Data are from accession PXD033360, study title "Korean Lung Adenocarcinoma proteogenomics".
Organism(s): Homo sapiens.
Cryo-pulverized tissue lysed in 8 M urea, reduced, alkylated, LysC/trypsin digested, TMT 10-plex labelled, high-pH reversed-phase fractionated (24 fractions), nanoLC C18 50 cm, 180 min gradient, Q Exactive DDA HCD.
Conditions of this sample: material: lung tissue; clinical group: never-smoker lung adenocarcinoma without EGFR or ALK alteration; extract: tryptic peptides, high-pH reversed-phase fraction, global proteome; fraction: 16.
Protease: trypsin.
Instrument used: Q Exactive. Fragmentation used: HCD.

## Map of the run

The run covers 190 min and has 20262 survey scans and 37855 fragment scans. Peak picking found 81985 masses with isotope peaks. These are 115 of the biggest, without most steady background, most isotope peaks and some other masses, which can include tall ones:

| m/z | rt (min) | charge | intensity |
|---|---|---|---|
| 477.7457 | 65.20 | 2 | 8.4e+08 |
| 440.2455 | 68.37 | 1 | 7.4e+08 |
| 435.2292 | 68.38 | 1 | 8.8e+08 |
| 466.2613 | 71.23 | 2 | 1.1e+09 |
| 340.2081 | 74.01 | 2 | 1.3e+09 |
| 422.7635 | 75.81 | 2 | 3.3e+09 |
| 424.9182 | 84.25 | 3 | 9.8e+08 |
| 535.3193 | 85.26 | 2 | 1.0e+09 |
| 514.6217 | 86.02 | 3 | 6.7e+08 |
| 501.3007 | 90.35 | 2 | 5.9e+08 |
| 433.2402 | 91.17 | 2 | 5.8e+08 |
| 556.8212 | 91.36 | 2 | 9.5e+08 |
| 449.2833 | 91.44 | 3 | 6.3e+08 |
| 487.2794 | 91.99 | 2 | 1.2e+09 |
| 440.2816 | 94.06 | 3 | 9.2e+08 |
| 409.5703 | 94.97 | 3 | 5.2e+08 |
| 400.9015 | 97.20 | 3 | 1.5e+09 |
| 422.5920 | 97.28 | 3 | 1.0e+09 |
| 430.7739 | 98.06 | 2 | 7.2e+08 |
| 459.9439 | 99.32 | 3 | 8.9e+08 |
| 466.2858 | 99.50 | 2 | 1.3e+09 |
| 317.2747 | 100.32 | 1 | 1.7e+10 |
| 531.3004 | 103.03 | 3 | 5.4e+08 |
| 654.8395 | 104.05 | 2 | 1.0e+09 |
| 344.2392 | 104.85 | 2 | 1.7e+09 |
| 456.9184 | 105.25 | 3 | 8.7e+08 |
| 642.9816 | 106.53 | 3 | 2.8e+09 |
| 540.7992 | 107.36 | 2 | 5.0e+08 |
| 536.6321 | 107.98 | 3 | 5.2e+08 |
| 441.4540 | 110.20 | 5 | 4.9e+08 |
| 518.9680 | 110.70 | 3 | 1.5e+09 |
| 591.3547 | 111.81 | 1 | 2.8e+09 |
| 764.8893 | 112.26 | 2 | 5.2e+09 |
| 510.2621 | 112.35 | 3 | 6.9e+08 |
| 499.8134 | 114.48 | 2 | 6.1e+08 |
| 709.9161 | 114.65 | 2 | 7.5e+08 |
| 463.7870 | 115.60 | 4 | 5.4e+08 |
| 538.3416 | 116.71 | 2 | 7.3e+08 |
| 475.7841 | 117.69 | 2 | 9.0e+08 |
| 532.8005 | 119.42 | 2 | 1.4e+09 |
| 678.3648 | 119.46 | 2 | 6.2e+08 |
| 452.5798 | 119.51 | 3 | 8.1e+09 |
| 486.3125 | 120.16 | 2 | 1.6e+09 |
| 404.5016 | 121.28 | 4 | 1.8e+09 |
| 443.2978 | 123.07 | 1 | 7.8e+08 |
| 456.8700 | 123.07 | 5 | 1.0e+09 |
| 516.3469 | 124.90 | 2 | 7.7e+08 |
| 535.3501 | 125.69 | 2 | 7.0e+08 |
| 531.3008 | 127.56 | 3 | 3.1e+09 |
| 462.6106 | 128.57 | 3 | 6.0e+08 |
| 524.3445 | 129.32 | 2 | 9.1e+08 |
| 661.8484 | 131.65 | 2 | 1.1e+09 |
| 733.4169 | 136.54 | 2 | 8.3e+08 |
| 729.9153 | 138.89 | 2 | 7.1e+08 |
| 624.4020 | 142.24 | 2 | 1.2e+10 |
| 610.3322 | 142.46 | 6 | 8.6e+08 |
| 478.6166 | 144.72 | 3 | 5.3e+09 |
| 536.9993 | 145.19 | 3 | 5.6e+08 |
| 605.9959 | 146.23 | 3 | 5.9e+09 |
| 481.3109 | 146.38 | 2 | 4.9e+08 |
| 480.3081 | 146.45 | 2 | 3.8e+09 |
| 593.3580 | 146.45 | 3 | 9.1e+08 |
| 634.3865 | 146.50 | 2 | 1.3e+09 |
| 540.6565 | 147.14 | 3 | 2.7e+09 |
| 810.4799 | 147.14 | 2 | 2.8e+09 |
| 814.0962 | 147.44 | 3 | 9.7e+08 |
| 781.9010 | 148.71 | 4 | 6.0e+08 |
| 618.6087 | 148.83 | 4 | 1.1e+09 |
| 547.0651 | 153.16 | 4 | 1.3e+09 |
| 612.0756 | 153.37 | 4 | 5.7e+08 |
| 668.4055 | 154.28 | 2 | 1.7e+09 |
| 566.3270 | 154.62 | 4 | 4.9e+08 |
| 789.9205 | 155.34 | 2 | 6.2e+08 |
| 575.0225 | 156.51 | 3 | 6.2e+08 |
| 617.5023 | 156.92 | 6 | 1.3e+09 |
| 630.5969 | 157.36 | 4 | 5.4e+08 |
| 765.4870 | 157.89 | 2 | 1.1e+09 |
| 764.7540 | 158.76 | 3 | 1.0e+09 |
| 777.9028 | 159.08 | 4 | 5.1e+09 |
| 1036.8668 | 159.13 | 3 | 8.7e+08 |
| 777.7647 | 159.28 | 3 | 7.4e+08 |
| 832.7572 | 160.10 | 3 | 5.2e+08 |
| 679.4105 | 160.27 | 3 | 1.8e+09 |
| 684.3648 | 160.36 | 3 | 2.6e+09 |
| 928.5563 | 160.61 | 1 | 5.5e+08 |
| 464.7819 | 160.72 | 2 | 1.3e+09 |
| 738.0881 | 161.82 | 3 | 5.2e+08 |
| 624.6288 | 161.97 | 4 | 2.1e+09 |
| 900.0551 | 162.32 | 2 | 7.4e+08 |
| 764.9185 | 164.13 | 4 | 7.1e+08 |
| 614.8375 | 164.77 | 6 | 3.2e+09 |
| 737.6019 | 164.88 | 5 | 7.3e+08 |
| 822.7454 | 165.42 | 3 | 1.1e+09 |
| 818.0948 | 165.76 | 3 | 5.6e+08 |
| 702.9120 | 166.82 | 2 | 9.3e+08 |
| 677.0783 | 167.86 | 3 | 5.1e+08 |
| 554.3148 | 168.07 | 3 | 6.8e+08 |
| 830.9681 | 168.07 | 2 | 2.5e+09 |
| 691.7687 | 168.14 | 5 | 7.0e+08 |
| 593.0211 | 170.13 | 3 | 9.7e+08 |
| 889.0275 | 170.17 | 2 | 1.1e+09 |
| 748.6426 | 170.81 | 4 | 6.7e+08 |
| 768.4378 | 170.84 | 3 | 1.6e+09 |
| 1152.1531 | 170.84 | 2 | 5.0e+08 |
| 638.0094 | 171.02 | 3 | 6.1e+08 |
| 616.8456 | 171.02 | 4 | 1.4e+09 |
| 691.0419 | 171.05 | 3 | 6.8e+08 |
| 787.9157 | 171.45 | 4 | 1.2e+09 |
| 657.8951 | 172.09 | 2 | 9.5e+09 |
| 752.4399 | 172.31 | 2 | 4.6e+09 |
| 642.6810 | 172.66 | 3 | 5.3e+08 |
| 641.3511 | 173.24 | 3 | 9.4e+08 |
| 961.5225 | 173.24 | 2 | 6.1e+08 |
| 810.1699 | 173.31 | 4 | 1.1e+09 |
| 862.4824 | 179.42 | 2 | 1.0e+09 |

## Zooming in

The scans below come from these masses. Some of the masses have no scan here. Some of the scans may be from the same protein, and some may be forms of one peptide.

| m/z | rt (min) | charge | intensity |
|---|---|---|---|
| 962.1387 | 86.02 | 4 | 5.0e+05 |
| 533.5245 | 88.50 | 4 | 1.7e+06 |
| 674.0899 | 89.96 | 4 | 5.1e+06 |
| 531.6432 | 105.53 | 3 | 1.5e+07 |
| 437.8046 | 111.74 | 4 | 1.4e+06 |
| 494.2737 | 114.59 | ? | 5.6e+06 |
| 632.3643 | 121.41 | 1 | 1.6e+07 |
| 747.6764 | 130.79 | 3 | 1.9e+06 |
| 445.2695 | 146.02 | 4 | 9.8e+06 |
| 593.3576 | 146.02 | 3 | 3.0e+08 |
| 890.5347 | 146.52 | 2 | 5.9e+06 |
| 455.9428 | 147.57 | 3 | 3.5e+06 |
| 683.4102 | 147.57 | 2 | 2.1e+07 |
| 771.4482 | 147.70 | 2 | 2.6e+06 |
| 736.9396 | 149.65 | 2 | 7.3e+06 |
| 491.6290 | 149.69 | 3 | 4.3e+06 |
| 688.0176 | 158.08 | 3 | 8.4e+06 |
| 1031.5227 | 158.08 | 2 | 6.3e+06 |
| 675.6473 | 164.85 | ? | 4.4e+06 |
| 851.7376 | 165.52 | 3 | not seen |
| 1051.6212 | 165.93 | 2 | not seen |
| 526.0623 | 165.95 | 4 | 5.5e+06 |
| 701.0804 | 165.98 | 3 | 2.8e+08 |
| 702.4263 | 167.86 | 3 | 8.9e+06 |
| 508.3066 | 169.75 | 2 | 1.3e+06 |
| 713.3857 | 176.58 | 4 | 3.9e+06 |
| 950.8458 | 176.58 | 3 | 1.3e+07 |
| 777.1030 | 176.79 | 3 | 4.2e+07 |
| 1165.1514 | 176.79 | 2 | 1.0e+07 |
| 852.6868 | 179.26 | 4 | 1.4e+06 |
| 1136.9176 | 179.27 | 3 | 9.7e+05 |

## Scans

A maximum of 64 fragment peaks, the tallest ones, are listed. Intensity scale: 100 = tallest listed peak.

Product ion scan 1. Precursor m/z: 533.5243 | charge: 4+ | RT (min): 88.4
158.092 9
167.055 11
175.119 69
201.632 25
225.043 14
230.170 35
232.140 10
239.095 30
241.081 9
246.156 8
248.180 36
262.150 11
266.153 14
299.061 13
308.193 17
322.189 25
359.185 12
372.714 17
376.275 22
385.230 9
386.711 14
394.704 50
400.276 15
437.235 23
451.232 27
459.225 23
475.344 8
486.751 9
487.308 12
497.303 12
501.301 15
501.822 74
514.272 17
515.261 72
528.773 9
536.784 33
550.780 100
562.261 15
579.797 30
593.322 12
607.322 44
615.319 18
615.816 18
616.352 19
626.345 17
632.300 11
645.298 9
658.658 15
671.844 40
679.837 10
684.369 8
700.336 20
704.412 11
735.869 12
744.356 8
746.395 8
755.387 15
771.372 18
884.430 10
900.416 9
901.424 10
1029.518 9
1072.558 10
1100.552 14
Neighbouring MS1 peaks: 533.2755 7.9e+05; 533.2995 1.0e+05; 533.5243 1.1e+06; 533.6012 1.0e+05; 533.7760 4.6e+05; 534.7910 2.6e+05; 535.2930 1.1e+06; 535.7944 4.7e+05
Match: [TMT6plex]-RQEEEAGALEAGEEARR as its M+1 isotope
ID confidence: confident, 99%
Next best: nothing close
Peak labels: y1-NH3 (158.092), y1 (175.119), y3^2+ (201.632), intact tag (230.170), y4^2+ (266.153), b3^2+ (322.189), y6^2+ (359.185), y3-NH3 (385.230), b4^2+ (386.711), y7^2+ (394.704), b5^2+ (451.232), y8^2+ (459.225), b6^2+ (486.751), b2-NH3 (497.303), y4-NH3 (514.272), b7^2+ (515.261), p-H2O^4+ (528.773), b8^2+ (550.780), y11^2+ (579.797), b9^2+ (607.322), y12^2+ (615.319), y12^2+ iso1 (615.816), b3-NH3 (626.345), b10^2+ (671.844), y13^2+ (679.837), y6-NH3 (700.336), b12^2+ (735.869), y14^2+ (744.356), b4-NH3 (755.387), y7-NH3 (771.372), b5-NH3 (884.430), y8-NH3 (900.416), y8-NH3 iso1 (901.424), b7 (1029.518), a8 (1072.558), b8 (1100.552)

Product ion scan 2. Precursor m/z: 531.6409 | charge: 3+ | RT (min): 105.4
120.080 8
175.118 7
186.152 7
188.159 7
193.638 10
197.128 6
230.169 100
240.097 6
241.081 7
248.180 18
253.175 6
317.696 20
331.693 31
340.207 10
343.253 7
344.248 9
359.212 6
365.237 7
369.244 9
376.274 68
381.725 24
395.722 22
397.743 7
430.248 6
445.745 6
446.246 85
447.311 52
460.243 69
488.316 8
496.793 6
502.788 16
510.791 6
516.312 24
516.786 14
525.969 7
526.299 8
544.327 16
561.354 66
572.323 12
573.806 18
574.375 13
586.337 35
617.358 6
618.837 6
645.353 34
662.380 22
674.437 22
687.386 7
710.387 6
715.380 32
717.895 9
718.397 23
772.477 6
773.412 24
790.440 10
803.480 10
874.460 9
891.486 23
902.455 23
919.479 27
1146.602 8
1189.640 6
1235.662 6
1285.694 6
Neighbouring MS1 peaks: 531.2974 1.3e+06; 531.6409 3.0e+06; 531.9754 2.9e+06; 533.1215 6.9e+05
Match: [TMT6plex]-RFEQEINAK[TMT6plex]
ID confidence: confident, 99%
Next best: nothing close
Peak labels: imm. F (120.080), b1^2+ (193.638), intact tag (230.169), b3^2+ (331.693), y1 (376.274), b4^2+ (395.722), y2 (447.311), b5^2+ (460.243), b2-NH3 (516.312), b6^2+ (516.786), p-NH3^3+ (525.969), p-NH3^3+ iso1 (526.299), y3-NH3 (544.327), y3 (561.354), b7^2+ (573.806), b3-NH3 (645.353), b3 (662.380), y4 (674.437), b4-NH3 (773.412), b4 (790.440), y5 (803.480), a5 (891.486), b5-NH3 (902.455), b5 (919.479), b7 (1146.602), y8-H2O (1189.640)

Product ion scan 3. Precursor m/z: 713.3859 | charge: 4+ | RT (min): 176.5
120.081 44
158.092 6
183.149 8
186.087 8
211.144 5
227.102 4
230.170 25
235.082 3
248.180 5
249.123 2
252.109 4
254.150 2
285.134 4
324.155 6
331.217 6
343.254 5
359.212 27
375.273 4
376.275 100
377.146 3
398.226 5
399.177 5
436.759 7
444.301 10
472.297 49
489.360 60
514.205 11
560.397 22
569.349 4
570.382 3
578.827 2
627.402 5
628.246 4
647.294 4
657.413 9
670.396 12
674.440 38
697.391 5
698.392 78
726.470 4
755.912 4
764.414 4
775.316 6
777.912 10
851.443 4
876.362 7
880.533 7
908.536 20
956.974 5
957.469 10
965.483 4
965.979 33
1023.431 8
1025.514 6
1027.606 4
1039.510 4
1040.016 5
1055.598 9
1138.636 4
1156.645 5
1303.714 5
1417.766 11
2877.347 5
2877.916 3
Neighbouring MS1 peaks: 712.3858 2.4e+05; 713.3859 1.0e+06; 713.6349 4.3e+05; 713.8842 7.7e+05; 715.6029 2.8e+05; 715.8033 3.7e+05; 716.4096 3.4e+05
Match: [TMT6plex]-ELPEPLFTFNHFNDFVNAIK[TMT6plex]
ID confidence: confident, 99%
Next best: nothing close
Peak labels: imm. F (120.081), int. NA-CO (158.092), int. LP-CO (183.149), int. NA (186.087), int. LP (211.144), int. PE (227.102), intact tag (230.170), int. FT (249.123), int. NH (252.109), int. HF (285.134), int. PEP (324.155), a1 (331.217), b1 (359.212), y1 (376.275), int. FND (377.146), int. FNH (399.177), a2 (444.301), b2 (472.297), y2 (489.360), int. HFND (514.205), y3 (560.397), b3 (569.349), y4-NH3 (657.413), a4 (670.396), y4 (674.440), b4 (698.392), b11^2+ (777.912), b12^2+ (851.443), a6 (880.533), b6 (908.536), b14-H2O^2+ (956.974), b14-NH3^2+ (957.469), b14^2+ (965.979), a7 (1027.606), b15^2+ (1039.510), b15^2+ iso1 (1040.016), b7 (1055.598), b8-H2O (1138.636), b8 (1156.645), b9 (1303.714), b10 (1417.766)

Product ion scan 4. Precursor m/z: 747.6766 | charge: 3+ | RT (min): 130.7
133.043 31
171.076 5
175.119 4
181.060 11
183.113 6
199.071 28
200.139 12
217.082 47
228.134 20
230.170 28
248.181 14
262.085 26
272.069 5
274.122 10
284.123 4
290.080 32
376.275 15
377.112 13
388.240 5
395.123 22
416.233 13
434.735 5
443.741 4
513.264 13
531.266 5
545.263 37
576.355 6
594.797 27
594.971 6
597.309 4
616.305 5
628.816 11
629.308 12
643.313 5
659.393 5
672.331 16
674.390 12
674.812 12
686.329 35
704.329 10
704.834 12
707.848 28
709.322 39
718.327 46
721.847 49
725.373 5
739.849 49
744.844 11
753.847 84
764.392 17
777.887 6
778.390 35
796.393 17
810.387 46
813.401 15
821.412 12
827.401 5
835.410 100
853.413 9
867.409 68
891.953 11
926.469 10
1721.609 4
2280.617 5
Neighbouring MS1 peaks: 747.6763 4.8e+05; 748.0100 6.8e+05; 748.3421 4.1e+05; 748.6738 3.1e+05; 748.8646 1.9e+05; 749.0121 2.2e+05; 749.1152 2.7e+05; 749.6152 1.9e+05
Match: [TMT6plex]-GEMSRP[Oxidation]GEVC[Carbamidomethyl]SALNLC[Carbamidomethyl]ES
ID confidence: likely, 80%
Next best: [TMT6plex]-GEM[Oxidation]SRPGEVC[Carbamidomethyl]SALNLC[Carbamidomethyl]ES, unlikely, 15%
Peak labels for the first candidate: imm. C(cam) (133.043), y2-H2O (217.082), intact tag (230.170), y3-H2O (377.112), a2 (388.240), y3 (395.123), b2 (416.233), b8^2+ (545.263), b9^2+ (594.797), b10^2+ (674.812), b11-H2O^2+ (709.322), b11^2+ (718.327), b12-H2O^2+ (744.844), b12^2+ (753.847), b13^2+ (810.387), b14^2+ (867.409)

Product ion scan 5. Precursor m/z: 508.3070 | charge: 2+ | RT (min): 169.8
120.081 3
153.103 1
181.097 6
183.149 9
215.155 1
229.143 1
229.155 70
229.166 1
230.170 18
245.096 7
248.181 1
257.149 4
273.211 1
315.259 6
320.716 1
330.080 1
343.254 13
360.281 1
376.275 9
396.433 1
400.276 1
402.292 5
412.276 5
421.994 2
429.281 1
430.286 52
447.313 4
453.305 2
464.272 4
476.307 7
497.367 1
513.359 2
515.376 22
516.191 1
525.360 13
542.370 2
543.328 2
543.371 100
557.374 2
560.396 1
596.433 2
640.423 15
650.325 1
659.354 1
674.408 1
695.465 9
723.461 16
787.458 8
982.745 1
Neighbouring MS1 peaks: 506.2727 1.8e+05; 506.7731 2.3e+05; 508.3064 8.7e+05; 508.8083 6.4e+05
Match: [TMT6plex]-LSLPM[Oxidation]PI
ID confidence: confident, 99%
Next best: nothing close
Peak labels: y2 (229.155), intact tag (230.170), int. PM[Oxidation] (245.096), a1 (315.259), b1 (343.254), a2 (402.292), b2-H2O (412.276), b2 (430.286), p-CH4SO^2+ (476.307), a3 (515.376), b3-H2O (525.360), b3 (543.371), b4 (640.423), b5-CH4SO (723.461), b5 (787.458)

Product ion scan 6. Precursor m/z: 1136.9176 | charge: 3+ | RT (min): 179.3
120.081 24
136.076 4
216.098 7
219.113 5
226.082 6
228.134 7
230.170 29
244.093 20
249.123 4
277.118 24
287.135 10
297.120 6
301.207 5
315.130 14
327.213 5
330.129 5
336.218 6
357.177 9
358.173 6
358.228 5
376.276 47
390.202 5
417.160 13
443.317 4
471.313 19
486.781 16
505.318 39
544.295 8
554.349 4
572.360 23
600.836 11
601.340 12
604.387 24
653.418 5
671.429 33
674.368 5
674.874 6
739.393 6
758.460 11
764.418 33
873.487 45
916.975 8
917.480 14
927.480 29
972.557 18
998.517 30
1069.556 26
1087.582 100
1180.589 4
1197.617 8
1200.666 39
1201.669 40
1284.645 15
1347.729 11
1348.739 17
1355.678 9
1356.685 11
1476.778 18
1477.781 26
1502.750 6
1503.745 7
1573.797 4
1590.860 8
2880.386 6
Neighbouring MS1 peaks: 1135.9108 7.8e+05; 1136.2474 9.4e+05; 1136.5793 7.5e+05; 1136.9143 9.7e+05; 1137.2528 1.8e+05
Match: [TMT6plex]-AGLTVSDVDIFEINEAFASQAAYC[Carbamidomethyl]VEK[TMT6plex] as its M+3 isotope
ID confidence: confident, 99%
Next best: nothing close
Peak labels: imm. F (120.081), imm. Y (136.076), int. SQ (216.098), int. AF (219.113), int. NE-H2O (226.082), int. IN (228.134), intact tag (230.170), int. NE (244.093), int. FE-CO (249.123), int. FE (277.118), int. ASQ (287.135), int. NEA-H2O (297.120), b1 (301.207), int. NEA (315.130), int. DVD (330.129), int. EIN (357.177), int. ASQA (358.173), b2 (358.228), y1 (376.276), int. IFE (390.202), int. SDVD (417.160), a3 (443.317), b3 (471.313), y2 (505.318), b4-H2O (554.349), b4 (572.360), y3 (604.387), b5-H2O (653.418), b5 (671.429), b6 (758.460), y4 (764.418), b7 (873.487), y5 (927.480), b8 (972.557), y6 (998.517), y7 (1069.556), b9 (1087.582), y8-NH3 (1180.589), y8 (1197.617), b10 (1200.666), b10 iso1 (1201.669), y9 (1284.645), b11 (1347.729), b11 iso1 (1348.739), y10 (1355.678), y10 iso1 (1356.685), b12 (1476.778), b12 iso1 (1477.781), y11 (1502.750), y11 iso1 (1503.745), y12 (1573.797)

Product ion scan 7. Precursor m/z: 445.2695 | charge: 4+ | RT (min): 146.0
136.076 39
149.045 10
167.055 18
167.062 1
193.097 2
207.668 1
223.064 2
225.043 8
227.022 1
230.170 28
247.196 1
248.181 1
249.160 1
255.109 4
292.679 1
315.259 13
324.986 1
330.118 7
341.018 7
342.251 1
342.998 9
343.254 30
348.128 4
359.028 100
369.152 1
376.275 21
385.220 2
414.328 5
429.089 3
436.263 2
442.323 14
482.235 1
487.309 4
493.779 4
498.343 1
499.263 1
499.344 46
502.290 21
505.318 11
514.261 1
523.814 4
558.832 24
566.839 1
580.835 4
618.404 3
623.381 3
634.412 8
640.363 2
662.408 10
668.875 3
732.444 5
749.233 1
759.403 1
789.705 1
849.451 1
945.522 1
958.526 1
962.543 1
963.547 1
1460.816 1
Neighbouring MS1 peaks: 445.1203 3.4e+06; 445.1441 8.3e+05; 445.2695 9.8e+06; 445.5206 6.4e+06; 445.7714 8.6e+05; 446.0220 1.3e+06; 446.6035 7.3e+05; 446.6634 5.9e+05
Match: [TMT6plex]-LVGYLDRNLEK[TMT6plex]
ID confidence: confident, 99%
Next best: nothing close
Peak labels: imm. Y (136.076), intact tag (230.170), a1 (315.259), b1 (343.254), y1 (376.275), int. LDR (385.220), a2 (414.328), y5-NH3^2+ (436.263), b2 (442.323), y2-H2O (487.309), y6-NH3^2+ (493.779), int. LDRN (499.263), b3 (499.344), y6^2+ (502.290), y2 (505.318), b7^2+ (523.814), y7^2+ (558.832), b8^2+ (580.835), y3 (618.404), a4 (634.412), y8^2+ (640.363), b4 (662.408), y9^2+ (668.875), y4 (732.444)

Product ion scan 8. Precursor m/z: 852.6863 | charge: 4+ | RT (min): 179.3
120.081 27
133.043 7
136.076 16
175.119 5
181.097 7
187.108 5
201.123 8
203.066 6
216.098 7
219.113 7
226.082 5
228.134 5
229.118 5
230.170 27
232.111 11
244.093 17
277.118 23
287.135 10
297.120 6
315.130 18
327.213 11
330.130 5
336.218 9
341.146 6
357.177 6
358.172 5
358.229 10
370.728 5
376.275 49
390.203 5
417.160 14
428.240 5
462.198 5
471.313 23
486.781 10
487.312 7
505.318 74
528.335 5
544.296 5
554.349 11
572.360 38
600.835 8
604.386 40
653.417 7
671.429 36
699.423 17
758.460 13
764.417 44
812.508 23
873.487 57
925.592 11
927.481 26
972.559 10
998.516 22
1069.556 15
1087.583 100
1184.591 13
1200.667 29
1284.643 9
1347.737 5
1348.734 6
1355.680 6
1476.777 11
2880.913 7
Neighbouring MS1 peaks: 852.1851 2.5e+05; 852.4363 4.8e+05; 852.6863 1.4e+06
Match: [TMT6plex]-AGLTVSDVDIFEINEAFASQAAYC[Carbamidomethyl]VEK[TMT6plex] as its M+2 isotope
ID confidence: possible, 60%
Next best: [TMT6plex]-AGLTVSDVDIFEIN[Deamidated]EAFASQAAYC[Carbamidomethyl]VEK[TMT6plex] as its M+1 isotope, unlikely, 35%
Peak labels for the first candidate: imm. F (120.081), imm. C(cam) (133.043), imm. Y (136.076), int. VS (187.108), int. TV (201.123), int. SD (203.066), int. SQ (216.098), int. AF (219.113), int. NE-H2O (226.082), int. IN (228.134), int. DI (229.118), intact tag (230.170), int. NE (244.093), int. FE (277.118), int. ASQ (287.135), int. NEA-H2O (297.120), int. NEA (315.130), int. DVD (330.130), int. EIN (357.177), int. ASQA (358.172), b2 (358.229), y1 (376.275), int. IFE (390.203), int. SDVD (417.160), int. NEAF (462.198), b3 (471.313), y2-H2O (487.312), y2 (505.318), b4-H2O (554.349), b4 (572.360), y3 (604.386), b5-H2O (653.417), b5 (671.429), b6 (758.460), y4 (764.417), b7 (873.487), y5 (927.481), b8 (972.559), y6 (998.516), y7 (1069.556), b9 (1087.583), b10 (1200.667), y9 (1284.643), b11 (1347.737), b11 iso1 (1348.734), y10 (1355.680), b12 (1476.777)

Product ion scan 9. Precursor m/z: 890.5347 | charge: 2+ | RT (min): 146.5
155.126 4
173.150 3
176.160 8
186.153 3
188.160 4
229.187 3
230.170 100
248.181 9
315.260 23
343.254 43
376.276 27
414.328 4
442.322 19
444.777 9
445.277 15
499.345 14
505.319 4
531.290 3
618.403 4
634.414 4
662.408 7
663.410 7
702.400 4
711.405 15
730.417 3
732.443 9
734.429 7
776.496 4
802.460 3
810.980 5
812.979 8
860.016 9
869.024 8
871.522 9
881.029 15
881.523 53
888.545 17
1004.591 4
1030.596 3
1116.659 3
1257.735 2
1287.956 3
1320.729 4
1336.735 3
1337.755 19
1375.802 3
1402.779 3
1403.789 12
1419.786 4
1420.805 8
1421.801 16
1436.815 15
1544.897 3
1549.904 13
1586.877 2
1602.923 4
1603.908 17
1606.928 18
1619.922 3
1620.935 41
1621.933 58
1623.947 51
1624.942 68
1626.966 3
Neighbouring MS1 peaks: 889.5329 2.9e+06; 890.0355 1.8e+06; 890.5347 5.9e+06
Match: [TMT6plex]-LVGYLDRNLEK[TMT6plex] as its M+2 isotope
ID confidence: confident, 99%
Next best: nothing close
Peak labels: intact tag (230.170), a1 (315.260), b1 (343.254), y1 (376.276), a2 (414.328), b2 (442.322), y5^2+ (444.777), y5^2+ iso1 (445.277), b3 (499.345), y2 (505.319), y3 (618.403), a4 (634.414), b4 (662.408), b4 iso1 (663.410), y4 (732.443), y5-NH3 (871.522), y5 (888.545), y7 (1116.659), y9 (1336.735), b10 (1402.779), b10 iso1 (1403.789)

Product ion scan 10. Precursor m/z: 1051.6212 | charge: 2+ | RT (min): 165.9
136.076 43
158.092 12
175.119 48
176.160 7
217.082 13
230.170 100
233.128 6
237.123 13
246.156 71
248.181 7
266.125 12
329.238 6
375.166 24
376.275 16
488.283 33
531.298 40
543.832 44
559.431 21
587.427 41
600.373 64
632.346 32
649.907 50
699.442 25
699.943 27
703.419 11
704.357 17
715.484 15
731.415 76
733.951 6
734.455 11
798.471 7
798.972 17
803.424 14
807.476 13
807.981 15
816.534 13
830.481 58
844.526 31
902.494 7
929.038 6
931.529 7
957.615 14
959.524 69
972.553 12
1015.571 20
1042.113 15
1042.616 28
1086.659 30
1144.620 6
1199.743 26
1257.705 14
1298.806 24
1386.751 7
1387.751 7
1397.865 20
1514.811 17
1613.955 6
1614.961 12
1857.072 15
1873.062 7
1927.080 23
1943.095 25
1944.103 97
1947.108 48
Match: [TMT6plex]-K[TMT6plex]QELELVVSELEAR as its M+1 isotope
ID confidence: confident, 99%
Next best: nothing close
Peak labels: y1-NH3 (158.092), y1 (175.119), int. SE (217.082), intact tag (230.170), y2 (246.156), y4 (488.283), a1 (559.431), b1 (587.427), b7^2+ (649.907), b8^2+ (699.442), b8^2+ iso1 (699.943), y6 (704.357), b2 (715.484), b9-H2O^2+ (733.951), b9-NH3^2+ (734.455), b10-H2O^2+ (798.471), b10-NH3^2+ (798.972), y7 (803.424), b10^2+ (807.476), b10^2+ iso1 (807.981), a3 (816.534), b3 (844.526), y8 (902.494), b4 (957.615), y9 (1015.571), p-H2O^2+ (1042.113), p-NH3^2+ (1042.616), b5 (1086.659), y10 (1144.620), b6 (1199.743), y11 (1257.705), b7 (1298.806), y12 (1386.751), y12 iso1 (1387.751), b8 (1397.865), y13 (1514.811), b10 (1613.955), b10 iso1 (1614.961)

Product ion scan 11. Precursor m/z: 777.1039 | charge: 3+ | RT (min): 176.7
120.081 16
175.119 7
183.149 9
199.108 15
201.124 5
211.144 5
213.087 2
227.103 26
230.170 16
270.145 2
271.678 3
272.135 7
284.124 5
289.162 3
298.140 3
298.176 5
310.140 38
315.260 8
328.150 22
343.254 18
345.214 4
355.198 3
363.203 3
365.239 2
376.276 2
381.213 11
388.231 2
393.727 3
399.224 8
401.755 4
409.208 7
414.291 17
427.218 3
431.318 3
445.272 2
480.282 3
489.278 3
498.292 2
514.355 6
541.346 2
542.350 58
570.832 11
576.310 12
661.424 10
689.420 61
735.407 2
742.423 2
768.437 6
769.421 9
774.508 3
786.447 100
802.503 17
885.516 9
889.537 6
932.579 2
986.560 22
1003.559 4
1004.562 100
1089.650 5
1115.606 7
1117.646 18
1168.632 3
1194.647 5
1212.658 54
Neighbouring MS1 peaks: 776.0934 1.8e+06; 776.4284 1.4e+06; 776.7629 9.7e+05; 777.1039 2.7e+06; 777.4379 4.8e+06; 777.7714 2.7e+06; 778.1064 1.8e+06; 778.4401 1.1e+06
Match: [TMT6plex]-IAQFLSDIPETVPLSTVNR
ID confidence: confident, 99%
Next best: nothing close
Peak labels: imm. F (120.081), y1 (175.119), int. IP-CO (183.149), int. PE-CO (199.108), int. LS (201.124), int. IP (211.144), int. PE (227.103), intact tag (230.170), y2-NH3 (272.135), y2 (289.162), int. TVP (298.176), int. PET-H2O (310.140), a1 (315.260), int. PET (328.150), b1 (343.254), y3 (388.231), y7^2+ (393.727), int. PLST (399.224), b2 (414.291), int. PETV (427.218), y4 (489.278), int. PLSTV (498.292), a3 (514.355), b3 (542.350), y5 (576.310), a4 (661.424), b4 (689.420), y7-H2O (768.437), y7-NH3 (769.421), a5 (774.508), y7 (786.447), b5 (802.503), y8 (885.516), b6 (889.537), y9 (986.560), b7 (1004.562), a8 (1089.650), y10 (1115.606), b8 (1117.646), y11-H2O (1194.647), y11 (1212.658)

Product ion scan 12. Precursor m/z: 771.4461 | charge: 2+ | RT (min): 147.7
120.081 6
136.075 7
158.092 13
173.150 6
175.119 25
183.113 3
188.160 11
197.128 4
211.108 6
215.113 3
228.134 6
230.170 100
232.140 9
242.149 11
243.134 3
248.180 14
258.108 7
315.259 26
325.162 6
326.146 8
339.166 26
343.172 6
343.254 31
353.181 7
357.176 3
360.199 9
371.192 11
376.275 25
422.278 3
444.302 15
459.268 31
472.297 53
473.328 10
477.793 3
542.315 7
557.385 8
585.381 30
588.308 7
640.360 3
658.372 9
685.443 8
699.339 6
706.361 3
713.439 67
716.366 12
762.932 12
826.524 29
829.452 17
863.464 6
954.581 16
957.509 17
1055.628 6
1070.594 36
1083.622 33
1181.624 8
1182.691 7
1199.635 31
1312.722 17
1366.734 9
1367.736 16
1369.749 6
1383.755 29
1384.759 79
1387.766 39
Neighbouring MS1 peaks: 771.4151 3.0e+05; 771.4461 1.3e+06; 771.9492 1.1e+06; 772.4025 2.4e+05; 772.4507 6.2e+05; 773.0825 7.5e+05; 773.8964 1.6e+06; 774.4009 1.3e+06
Match: [TMT6plex]-LELQLQEVQGR
ID confidence: confident, 99%
Next best: nothing close
Peak labels: y1-NH3 (158.092), y1 (175.119), y2-NH3 (215.113), int. VQ (228.134), intact tag (230.170), y2 (232.140), int. LQ (242.149), int. EL (243.134), int. QE (258.108), a1 (315.259), int. QEV-H2O (339.166), y3-NH3 (343.172), b1 (343.254), int. ELQ-H2O (353.181), int. QEV (357.176), y3 (360.199), int. ELQ (371.192), a2 (444.302), y4 (459.268), b2 (472.297), a3 (557.385), b3 (585.381), y5 (588.308), a4 (685.443), y6-NH3 (699.339), b4 (713.439), y6 (716.366), p-NH3^2+ (762.932), b5 (826.524), y7 (829.452), b6 (954.581), y8 (957.509), a7 (1055.628), y9 (1070.594), b7 (1083.622), y10-H2O (1181.624), b8 (1182.691), y10 (1199.635)

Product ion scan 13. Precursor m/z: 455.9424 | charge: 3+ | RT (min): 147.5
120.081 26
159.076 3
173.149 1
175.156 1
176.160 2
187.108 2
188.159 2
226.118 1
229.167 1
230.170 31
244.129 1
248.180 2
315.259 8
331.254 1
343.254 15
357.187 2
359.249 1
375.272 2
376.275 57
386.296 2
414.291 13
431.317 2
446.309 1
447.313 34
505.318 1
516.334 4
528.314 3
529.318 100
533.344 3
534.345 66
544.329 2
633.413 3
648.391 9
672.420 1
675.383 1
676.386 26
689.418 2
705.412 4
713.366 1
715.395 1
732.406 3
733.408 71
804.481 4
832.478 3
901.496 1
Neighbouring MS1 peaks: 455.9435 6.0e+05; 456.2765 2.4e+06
Match: [TMT6plex]-LADFGVSAK[TMT6plex]
ID confidence: confident, 99%
Next best: nothing close
Peak labels: imm. F (120.081), int. SA (159.076), int. VS (187.108), int. GVS-H2O (226.118), intact tag (230.170), int. GVS (244.129), a1 (315.259), b1 (343.254), y1-NH3 (359.249), y1 (376.275), a2 (386.296), b2 (414.291), y2 (447.313), y3-H2O (516.334), b3 (529.318), y3 (534.345), y4 (633.413), a4 (648.391), y5-H2O (672.420), b4 (676.386), a5 (705.412), b5-H2O (715.395), b5 (733.408), a6 (804.481), b6 (832.478), b7-H2O (901.496)

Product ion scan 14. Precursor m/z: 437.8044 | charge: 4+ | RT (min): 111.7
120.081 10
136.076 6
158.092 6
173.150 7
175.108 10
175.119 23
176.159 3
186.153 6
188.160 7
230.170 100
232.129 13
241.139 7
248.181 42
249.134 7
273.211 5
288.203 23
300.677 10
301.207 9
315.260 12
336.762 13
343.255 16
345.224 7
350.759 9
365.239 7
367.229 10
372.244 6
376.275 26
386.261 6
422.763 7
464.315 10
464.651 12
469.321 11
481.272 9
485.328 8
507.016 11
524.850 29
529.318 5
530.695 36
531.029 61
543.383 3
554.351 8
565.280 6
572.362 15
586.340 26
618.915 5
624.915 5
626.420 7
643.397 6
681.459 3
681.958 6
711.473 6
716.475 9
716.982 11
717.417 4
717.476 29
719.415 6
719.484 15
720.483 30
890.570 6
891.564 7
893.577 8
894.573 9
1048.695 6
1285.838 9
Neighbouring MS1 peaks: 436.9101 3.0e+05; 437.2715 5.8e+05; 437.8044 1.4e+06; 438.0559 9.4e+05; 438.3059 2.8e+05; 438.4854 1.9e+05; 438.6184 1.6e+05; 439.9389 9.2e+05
Match: [TMT6plex]-LK[TMT6plex]PAFK[TMT6plex]K[TMT6plex]
ID confidence: possible, 40%
Next best: nothing close
Peak labels: imm. F (120.081), intact tag (230.170), a1 (315.260), b1 (343.255), b2^2+ (350.759), y1 (376.275), y6^3+ (469.321), y5^2+ (524.850), y5 (1048.695)

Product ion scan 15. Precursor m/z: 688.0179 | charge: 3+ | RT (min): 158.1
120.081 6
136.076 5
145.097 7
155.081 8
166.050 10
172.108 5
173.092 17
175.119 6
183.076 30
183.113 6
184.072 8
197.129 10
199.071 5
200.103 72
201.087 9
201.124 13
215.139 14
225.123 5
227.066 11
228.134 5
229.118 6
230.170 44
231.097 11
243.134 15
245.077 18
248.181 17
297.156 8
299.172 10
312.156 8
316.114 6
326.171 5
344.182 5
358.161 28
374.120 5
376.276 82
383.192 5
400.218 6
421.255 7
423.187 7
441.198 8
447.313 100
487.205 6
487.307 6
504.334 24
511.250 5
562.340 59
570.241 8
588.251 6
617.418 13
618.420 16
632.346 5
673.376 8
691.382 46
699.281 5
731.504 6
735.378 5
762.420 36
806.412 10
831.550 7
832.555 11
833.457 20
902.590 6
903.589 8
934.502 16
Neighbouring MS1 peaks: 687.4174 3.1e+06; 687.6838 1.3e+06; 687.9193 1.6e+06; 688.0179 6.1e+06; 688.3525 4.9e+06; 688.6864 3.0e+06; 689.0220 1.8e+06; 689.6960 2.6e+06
Match: AQVTELEDELTAAEDAK[TMT6plex]
ID confidence: confident, 99%
Next best: nothing close
Peak labels: int. TA-CO (145.097), int. TA-H2O (155.081), a2 (172.108), int. TA (173.092), b2-NH3 (183.076), int. VT-H2O (183.113), int. LT-H2O (197.129), b2 (200.103), int. AE (201.087), int. VT (201.124), int. LT (215.139), int. EL-H2O (225.123), int. ED-H2O (227.066), int. QV (228.134), intact tag (230.170), int. TE (231.097), int. EL (243.134), int. ED (245.077), b3 (299.172), int. AED (316.114), int. TEL-H2O (326.171), int. TEL (344.182), int. LED (358.161), int. EDE (374.120), y1 (376.276), b4-NH3 (383.192), b4 (400.218), y2 (447.313), int. ELED (487.205), b5-H2O (511.250), y3 (562.340), y4-H2O (673.376), y4 (691.382), y5 (762.420), y6 (833.457), y7 (934.502)

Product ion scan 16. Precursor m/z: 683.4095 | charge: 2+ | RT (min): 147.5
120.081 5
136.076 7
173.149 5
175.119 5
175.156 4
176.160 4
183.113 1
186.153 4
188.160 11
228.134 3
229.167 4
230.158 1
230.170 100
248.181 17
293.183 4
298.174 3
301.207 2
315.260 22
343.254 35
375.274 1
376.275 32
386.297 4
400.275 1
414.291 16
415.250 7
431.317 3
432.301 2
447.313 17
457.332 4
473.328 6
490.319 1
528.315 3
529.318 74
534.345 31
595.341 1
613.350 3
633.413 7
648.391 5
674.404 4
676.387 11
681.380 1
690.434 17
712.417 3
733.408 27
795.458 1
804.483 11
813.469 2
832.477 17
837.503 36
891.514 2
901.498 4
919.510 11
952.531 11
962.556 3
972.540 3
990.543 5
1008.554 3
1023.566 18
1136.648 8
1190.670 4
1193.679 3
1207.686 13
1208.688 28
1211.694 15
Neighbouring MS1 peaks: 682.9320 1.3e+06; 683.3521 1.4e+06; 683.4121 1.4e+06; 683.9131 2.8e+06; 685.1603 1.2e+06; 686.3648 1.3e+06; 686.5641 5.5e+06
Same neutral mass as scan 13, in a different charge state and at about the same time. Shared peaks include that scan's b3, b4, b5, b6, y1, y2, y3 and y4.
Match: [TMT6plex]-LADFGVSAK[TMT6plex]
ID confidence: confident, 99%
Next best: nothing close
Peak labels: imm. F (120.081), intact tag (230.170), a1 (315.260), b1 (343.254), y1 (376.275), a2 (386.297), b2 (414.291), y2 (447.313), b3 (529.318), y3 (534.345), y4 (633.413), a4 (648.391), p-H2O^2+ (674.404), b4 (676.387), y5 (690.434), b5 (733.408), a6 (804.483), b6 (832.477), y6 (837.503), a7 (891.514), b7-H2O (901.498), b7 (919.510), y7 (952.531), a8 (962.556), b8-H2O (972.540), b8 (990.543), y8 (1023.566)

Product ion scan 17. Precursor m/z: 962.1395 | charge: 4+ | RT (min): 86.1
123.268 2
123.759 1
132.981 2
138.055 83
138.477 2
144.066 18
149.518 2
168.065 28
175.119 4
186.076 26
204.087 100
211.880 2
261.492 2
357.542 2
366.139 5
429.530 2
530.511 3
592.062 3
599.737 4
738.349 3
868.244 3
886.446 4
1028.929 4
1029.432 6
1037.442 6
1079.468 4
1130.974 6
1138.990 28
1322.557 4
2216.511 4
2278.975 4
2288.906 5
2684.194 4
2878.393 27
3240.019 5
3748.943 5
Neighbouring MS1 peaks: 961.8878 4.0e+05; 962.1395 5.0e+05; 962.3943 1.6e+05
Match: none found

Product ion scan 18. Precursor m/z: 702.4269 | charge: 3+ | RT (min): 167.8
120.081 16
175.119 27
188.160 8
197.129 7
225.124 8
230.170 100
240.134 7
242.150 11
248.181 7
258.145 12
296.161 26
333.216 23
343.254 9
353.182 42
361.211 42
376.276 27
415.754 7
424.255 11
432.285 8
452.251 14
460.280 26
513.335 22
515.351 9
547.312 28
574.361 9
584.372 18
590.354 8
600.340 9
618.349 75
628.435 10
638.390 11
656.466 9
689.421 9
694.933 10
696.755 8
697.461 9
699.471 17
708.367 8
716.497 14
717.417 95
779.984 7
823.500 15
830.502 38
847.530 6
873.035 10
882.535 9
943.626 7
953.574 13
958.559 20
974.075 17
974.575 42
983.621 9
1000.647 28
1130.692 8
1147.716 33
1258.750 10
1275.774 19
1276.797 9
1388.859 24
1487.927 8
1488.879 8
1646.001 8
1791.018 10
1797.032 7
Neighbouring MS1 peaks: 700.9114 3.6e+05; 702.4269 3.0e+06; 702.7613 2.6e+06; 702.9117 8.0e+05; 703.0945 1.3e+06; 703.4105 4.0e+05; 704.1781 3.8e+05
Match: [TMT6plex]-MVSAVLQFGNIALK[TMT6plex]R
ID confidence: confident, 99%
Next best: nothing close
Peak labels: imm. F (120.081), y1 (175.119), intact tag (230.170), int. VSA-H2O (240.134), int. LQ (242.150), int. VSA (258.145), a1 (333.216), b1 (361.211), a2 (432.285), b2 (460.280), y2-NH3 (515.351), b3 (547.312), y8^2+ (574.361), a4 (590.354), b4-H2O (600.340), b4 (618.349), y3-NH3 (628.435), y9^2+ (638.390), a5 (689.421), y10^2+ (694.933), p-NH3^3+ (696.755), y4-NH3 (699.471), y4 (716.497), b5 (717.417), y12^2+ (779.984), y13^2+ (823.500), b6 (830.502), y14^2+ (873.035), y6 (943.626), b7 (958.559), y7-NH3 (983.621), y7 (1000.647), y8-NH3 (1130.692), y8 (1147.716), y9-NH3 (1258.750), y9 (1275.774), y10 (1388.859), y11 (1487.927), y13 (1646.001)

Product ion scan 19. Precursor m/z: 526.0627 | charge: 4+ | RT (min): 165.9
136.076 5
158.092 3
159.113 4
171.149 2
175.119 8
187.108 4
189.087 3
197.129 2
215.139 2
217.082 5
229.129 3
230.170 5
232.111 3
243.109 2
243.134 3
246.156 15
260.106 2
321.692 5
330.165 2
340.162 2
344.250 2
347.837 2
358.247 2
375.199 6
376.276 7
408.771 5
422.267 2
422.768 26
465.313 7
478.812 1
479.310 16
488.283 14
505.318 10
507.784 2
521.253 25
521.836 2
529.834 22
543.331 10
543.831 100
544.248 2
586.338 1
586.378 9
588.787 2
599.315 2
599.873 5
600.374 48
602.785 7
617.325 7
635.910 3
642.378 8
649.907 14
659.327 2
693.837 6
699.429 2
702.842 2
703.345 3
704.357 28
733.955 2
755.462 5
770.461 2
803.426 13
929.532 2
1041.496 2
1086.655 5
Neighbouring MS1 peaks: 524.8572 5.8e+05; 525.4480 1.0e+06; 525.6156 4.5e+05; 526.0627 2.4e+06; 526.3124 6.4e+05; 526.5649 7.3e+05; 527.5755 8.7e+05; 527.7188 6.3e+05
Match: [TMT6plex]-K[TMT6plex]QELELVVSELEAR
ID confidence: confident, 99%
Next best: nothing close
Peak labels: y1-NH3 (158.092), int. VS-CO (159.113), y1 (175.119), int. VS (187.108), int. SE-CO (189.087), int. EL-CO (215.139), int. SE (217.082), y2-NH3 (229.129), intact tag (230.170), int. EL (243.134), y2 (246.156), int. SEL (330.165), b2^2+ (358.247), y3 (375.199), b3^2+ (422.768), b4^2+ (479.310), y4 (488.283), b5^2+ (543.831), y5-H2O (599.315), b6^2+ (600.374), y5 (617.325), b7^2+ (649.907), y6 (704.357), b9-H2O^2+ (733.955), y7 (803.426), b5 (1086.655)

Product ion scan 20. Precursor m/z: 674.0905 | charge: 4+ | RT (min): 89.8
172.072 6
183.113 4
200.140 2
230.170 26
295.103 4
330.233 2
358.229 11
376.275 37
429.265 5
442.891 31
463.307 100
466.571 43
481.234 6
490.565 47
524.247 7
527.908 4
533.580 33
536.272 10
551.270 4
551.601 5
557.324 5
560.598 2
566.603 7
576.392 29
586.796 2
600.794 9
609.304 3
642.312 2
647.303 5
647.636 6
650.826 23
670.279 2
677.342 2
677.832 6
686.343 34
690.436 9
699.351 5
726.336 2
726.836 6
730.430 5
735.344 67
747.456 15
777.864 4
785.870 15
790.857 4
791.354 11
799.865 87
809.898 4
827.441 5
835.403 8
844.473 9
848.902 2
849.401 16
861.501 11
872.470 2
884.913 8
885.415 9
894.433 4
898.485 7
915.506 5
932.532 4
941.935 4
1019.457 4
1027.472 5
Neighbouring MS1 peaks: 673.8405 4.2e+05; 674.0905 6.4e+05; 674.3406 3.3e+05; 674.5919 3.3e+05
Match: [TMT6plex]-QAQQDRDEM[Oxidation]ADEVANGNLSK[TMT6plex]
ID confidence: probable, 90%
Next best: nothing close
Peak labels: intact tag (230.170), a1 (330.233), b1 (358.229), y1 (376.275), b2 (429.265), y2 (463.307), b7^2+ (536.272), b3 (557.324), y3 (576.392), b8^2+ (600.794), y4 (690.436), y5-NH3 (730.430), y5 (747.456), y6-NH3 (844.473), y6 (861.501), y7-NH3 (915.506), y7 (932.532)

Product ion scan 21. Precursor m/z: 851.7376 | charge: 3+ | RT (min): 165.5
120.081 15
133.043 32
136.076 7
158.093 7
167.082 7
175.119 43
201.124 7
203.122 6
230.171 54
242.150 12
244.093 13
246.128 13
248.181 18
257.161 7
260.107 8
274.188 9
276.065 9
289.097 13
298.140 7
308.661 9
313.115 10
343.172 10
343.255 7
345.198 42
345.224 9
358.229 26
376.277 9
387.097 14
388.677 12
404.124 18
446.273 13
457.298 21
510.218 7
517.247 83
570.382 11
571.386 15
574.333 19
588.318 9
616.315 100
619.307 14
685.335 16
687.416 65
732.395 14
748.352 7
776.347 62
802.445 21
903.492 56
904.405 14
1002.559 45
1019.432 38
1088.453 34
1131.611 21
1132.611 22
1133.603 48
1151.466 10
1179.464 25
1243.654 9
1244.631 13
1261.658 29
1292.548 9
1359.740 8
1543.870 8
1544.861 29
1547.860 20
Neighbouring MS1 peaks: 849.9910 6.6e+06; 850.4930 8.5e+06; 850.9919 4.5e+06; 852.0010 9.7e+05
Match: [TMT6plex]-DNGDVCQDCIQMVTDIQTAVR
ID confidence: confident, 99%
Next best: nothing close
Peak labels: y1-NH3 (158.093), y1 (175.119), intact tag (230.171), y2-NH3 (257.161), y2 (274.188), b1 (345.198), y3 (345.224), y4 (446.273), y5 (574.333), y6 (687.416), y7 (802.445), y8 (903.492), y9 (1002.559), y10 (1133.603), a9 (1151.466), b9 (1179.464), y11-H2O (1243.654), y11-NH3 (1244.631), y11 (1261.658), b10 (1292.548)

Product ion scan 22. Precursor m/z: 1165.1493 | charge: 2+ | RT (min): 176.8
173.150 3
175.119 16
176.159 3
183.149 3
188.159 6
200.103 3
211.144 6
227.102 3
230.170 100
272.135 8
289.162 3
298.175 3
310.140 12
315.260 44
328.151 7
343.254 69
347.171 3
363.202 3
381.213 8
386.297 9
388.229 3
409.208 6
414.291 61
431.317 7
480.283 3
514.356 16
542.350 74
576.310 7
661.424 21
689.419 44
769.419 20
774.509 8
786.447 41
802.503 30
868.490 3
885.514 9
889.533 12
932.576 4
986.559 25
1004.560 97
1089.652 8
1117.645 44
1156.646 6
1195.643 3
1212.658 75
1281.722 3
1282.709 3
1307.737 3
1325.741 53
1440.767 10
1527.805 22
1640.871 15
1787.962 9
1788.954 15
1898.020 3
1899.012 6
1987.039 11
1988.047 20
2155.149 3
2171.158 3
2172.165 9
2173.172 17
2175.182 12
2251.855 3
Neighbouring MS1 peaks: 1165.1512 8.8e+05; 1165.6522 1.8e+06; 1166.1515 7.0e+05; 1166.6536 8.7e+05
Same neutral mass as scan 11, at another charge and at about the same time. Recurring here: that scan's y1, y2, y3, y5, y7, y8, y9 and y11.
Match: [TMT6plex]-IAQFLSDIPETVPLSTVNR
ID confidence: confident, 99%
Next best: nothing close
Peak labels: y1 (175.119), int. IP-CO (183.149), int. AQ (200.103), int. IP (211.144), int. PE (227.102), intact tag (230.170), y2-NH3 (272.135), y2 (289.162), int. TVP (298.175), int. PET-H2O (310.140), a1 (315.260), int. PET (328.151), b1 (343.254), int. AQF (347.171), a2 (386.297), y3 (388.229), b2 (414.291), a3 (514.356), b3 (542.350), y5 (576.310), a4 (661.424), b4 (689.419), y7-NH3 (769.419), a5 (774.509), y7 (786.447), b5 (802.503), y8-NH3 (868.490), y8 (885.514), b6 (889.533), y9 (986.559), b7 (1004.560), a8 (1089.652), b8 (1117.645), p-NH3^2+ (1156.646), y11 (1212.658), y12-H2O (1307.737), y12 (1325.741), y13 (1440.767), y14 (1527.805), y15 (1640.871), y16 (1787.962), y16 iso1 (1788.954), y18 (1987.039), y18 iso1 (1988.047)

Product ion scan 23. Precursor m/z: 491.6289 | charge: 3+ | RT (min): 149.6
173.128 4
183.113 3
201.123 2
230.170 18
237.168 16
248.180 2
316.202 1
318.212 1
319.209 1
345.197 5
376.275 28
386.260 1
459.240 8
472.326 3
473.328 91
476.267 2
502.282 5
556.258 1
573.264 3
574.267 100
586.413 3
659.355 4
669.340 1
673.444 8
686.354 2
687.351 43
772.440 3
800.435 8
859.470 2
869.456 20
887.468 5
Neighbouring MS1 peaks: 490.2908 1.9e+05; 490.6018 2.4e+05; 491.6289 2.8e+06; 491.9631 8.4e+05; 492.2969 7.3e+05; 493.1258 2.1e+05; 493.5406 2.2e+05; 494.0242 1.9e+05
Match: [TMT6plex]-DNDLISLPK[TMT6plex]
ID confidence: confident, 99%
Next best: nothing close
Peak labels: int. IS-CO (173.128), int. IS-H2O (183.113), int. IS (201.123), intact tag (230.170), y2^2+ (237.168), b1 (345.197), y1 (376.275), b2 (459.240), y2 (473.328), b3-H2O (556.258), b3 (574.267), y3 (586.413), a4 (659.355), b4-H2O (669.340), y4 (673.444), b4 (687.351), a5 (772.440), b5 (800.435), a6 (859.470), b6-H2O (869.456), b6 (887.468)

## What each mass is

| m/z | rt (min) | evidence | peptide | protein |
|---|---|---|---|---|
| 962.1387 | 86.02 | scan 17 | no label | - |
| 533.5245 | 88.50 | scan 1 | [TMT6plex]-RQEEEAGALEAGEEARR as its M+1 isotope | MYH14 |
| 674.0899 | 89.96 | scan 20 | [TMT6plex]-QAQQDRDEM[Oxidation]ADEVANGNLSK[TMT6plex] | MYH14 |
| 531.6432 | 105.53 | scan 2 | [TMT6plex]-RFEQEINAK[TMT6plex] | STK10 |
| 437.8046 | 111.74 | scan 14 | [TMT6plex]-LK[TMT6plex]PAFK[TMT6plex]K[TMT6plex] (only a guess) | ACAA1, if the peptide is right |
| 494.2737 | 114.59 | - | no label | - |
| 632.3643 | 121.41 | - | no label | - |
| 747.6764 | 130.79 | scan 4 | [TMT6plex]-GEMSRP[Oxidation]GEVC[Carbamidomethyl]SALNLC[Carbamidomethyl]ES (site uncertain) | PSAP |
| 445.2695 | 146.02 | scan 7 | [TMT6plex]-LVGYLDRNLEK[TMT6plex] | PSAP |
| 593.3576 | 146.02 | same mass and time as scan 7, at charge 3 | [TMT6plex]-LVGYLDRNLEK[TMT6plex] | PSAP |
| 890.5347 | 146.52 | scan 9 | [TMT6plex]-LVGYLDRNLEK[TMT6plex] as its M+2 isotope | PSAP |
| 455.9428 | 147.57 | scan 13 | [TMT6plex]-LADFGVSAK[TMT6plex] | STK10 (or a close relative) |
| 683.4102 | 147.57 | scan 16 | [TMT6plex]-LADFGVSAK[TMT6plex] | STK10 (or a close relative) |
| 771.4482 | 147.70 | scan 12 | [TMT6plex]-LELQLQEVQGR | MYH14 |
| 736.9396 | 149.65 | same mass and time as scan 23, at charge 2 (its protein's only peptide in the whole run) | [TMT6plex]-DNDLISLPK[TMT6plex] | RSU1 (rests on one peptide) |
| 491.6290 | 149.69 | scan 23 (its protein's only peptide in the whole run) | [TMT6plex]-DNDLISLPK[TMT6plex] | RSU1 (rests on one peptide) |
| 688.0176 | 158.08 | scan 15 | AQVTELEDELTAAEDAK[TMT6plex] | MYH14 |
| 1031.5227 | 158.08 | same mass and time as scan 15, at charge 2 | AQVTELEDELTAAEDAK[TMT6plex] | MYH14 |
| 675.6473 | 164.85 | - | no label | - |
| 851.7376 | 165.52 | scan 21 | [TMT6plex]-DNGDVCQDCIQMVTDIQTAVR | PSAP |
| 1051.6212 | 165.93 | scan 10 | [TMT6plex]-K[TMT6plex]QELELVVSELEAR as its M+1 isotope | MYH14 |
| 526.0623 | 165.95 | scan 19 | [TMT6plex]-K[TMT6plex]QELELVVSELEAR | MYH14 |
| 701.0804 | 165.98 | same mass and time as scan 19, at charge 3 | [TMT6plex]-K[TMT6plex]QELELVVSELEAR | MYH14 |
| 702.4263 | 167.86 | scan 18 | [TMT6plex]-MVSAVLQFGNIALK[TMT6plex]R | MYH14 |
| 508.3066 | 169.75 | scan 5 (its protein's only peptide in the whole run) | [TMT6plex]-LSLPM[Oxidation]PI | KDELR3 (rests on one peptide) |
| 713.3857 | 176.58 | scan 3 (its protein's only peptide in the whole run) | [TMT6plex]-ELPEPLFTFNHFNDFVNAIK[TMT6plex] | ARHGAP12 (rests on one peptide) |
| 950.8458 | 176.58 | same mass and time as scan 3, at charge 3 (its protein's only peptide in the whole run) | [TMT6plex]-ELPEPLFTFNHFNDFVNAIK[TMT6plex] | ARHGAP12 (rests on one peptide) |
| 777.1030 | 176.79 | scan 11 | [TMT6plex]-IAQFLSDIPETVPLSTVNR | ACAA1 |
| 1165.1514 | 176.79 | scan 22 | [TMT6plex]-IAQFLSDIPETVPLSTVNR | ACAA1 |
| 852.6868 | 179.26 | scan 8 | [TMT6plex]-AGLTVSDVDIFEINEAFASQAAYC[Carbamidomethyl]VEK[TMT6plex] as its M+2 isotope (uncertain) | ACAA1 |
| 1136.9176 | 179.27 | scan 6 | [TMT6plex]-AGLTVSDVDIFEINEAFASQAAYC[Carbamidomethyl]VEK[TMT6plex] as its M+3 isotope | ACAA1 |

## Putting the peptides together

- Scans 1, 10, 12, 15, 18, 19 and 20: 6 peptides of Myosin-14 (MYH14, Q7Z406). These scans cover residues 368-382, 934-947, 1274-1284, 1396-1412, 1563-1579 and 1722-1741 of its 1995 residues.
- Scans 2, 13 and 16: 2 peptides of Serine/threonine-protein kinase 10 (STK10, O94804). These scans cover residues 173-181 and 597-605 of its 968 residues. 1 of the peptides could also come from a close relative.
- Scans 4, 7, 9 and 21: 3 peptides of Prosaposin (PSAP, P07602). These scans cover residues 123-140, 193-213 and 415-425 of its 524 residues.
- Scans 6, 8, 11 and 22: 2 peptides of 3-ketoacyl-CoA thiolase, peroxisomal (ACAA1, P09110). These scans cover residues 103-121 and 332-358 of its 424 residues. Scan 14 may belong here too.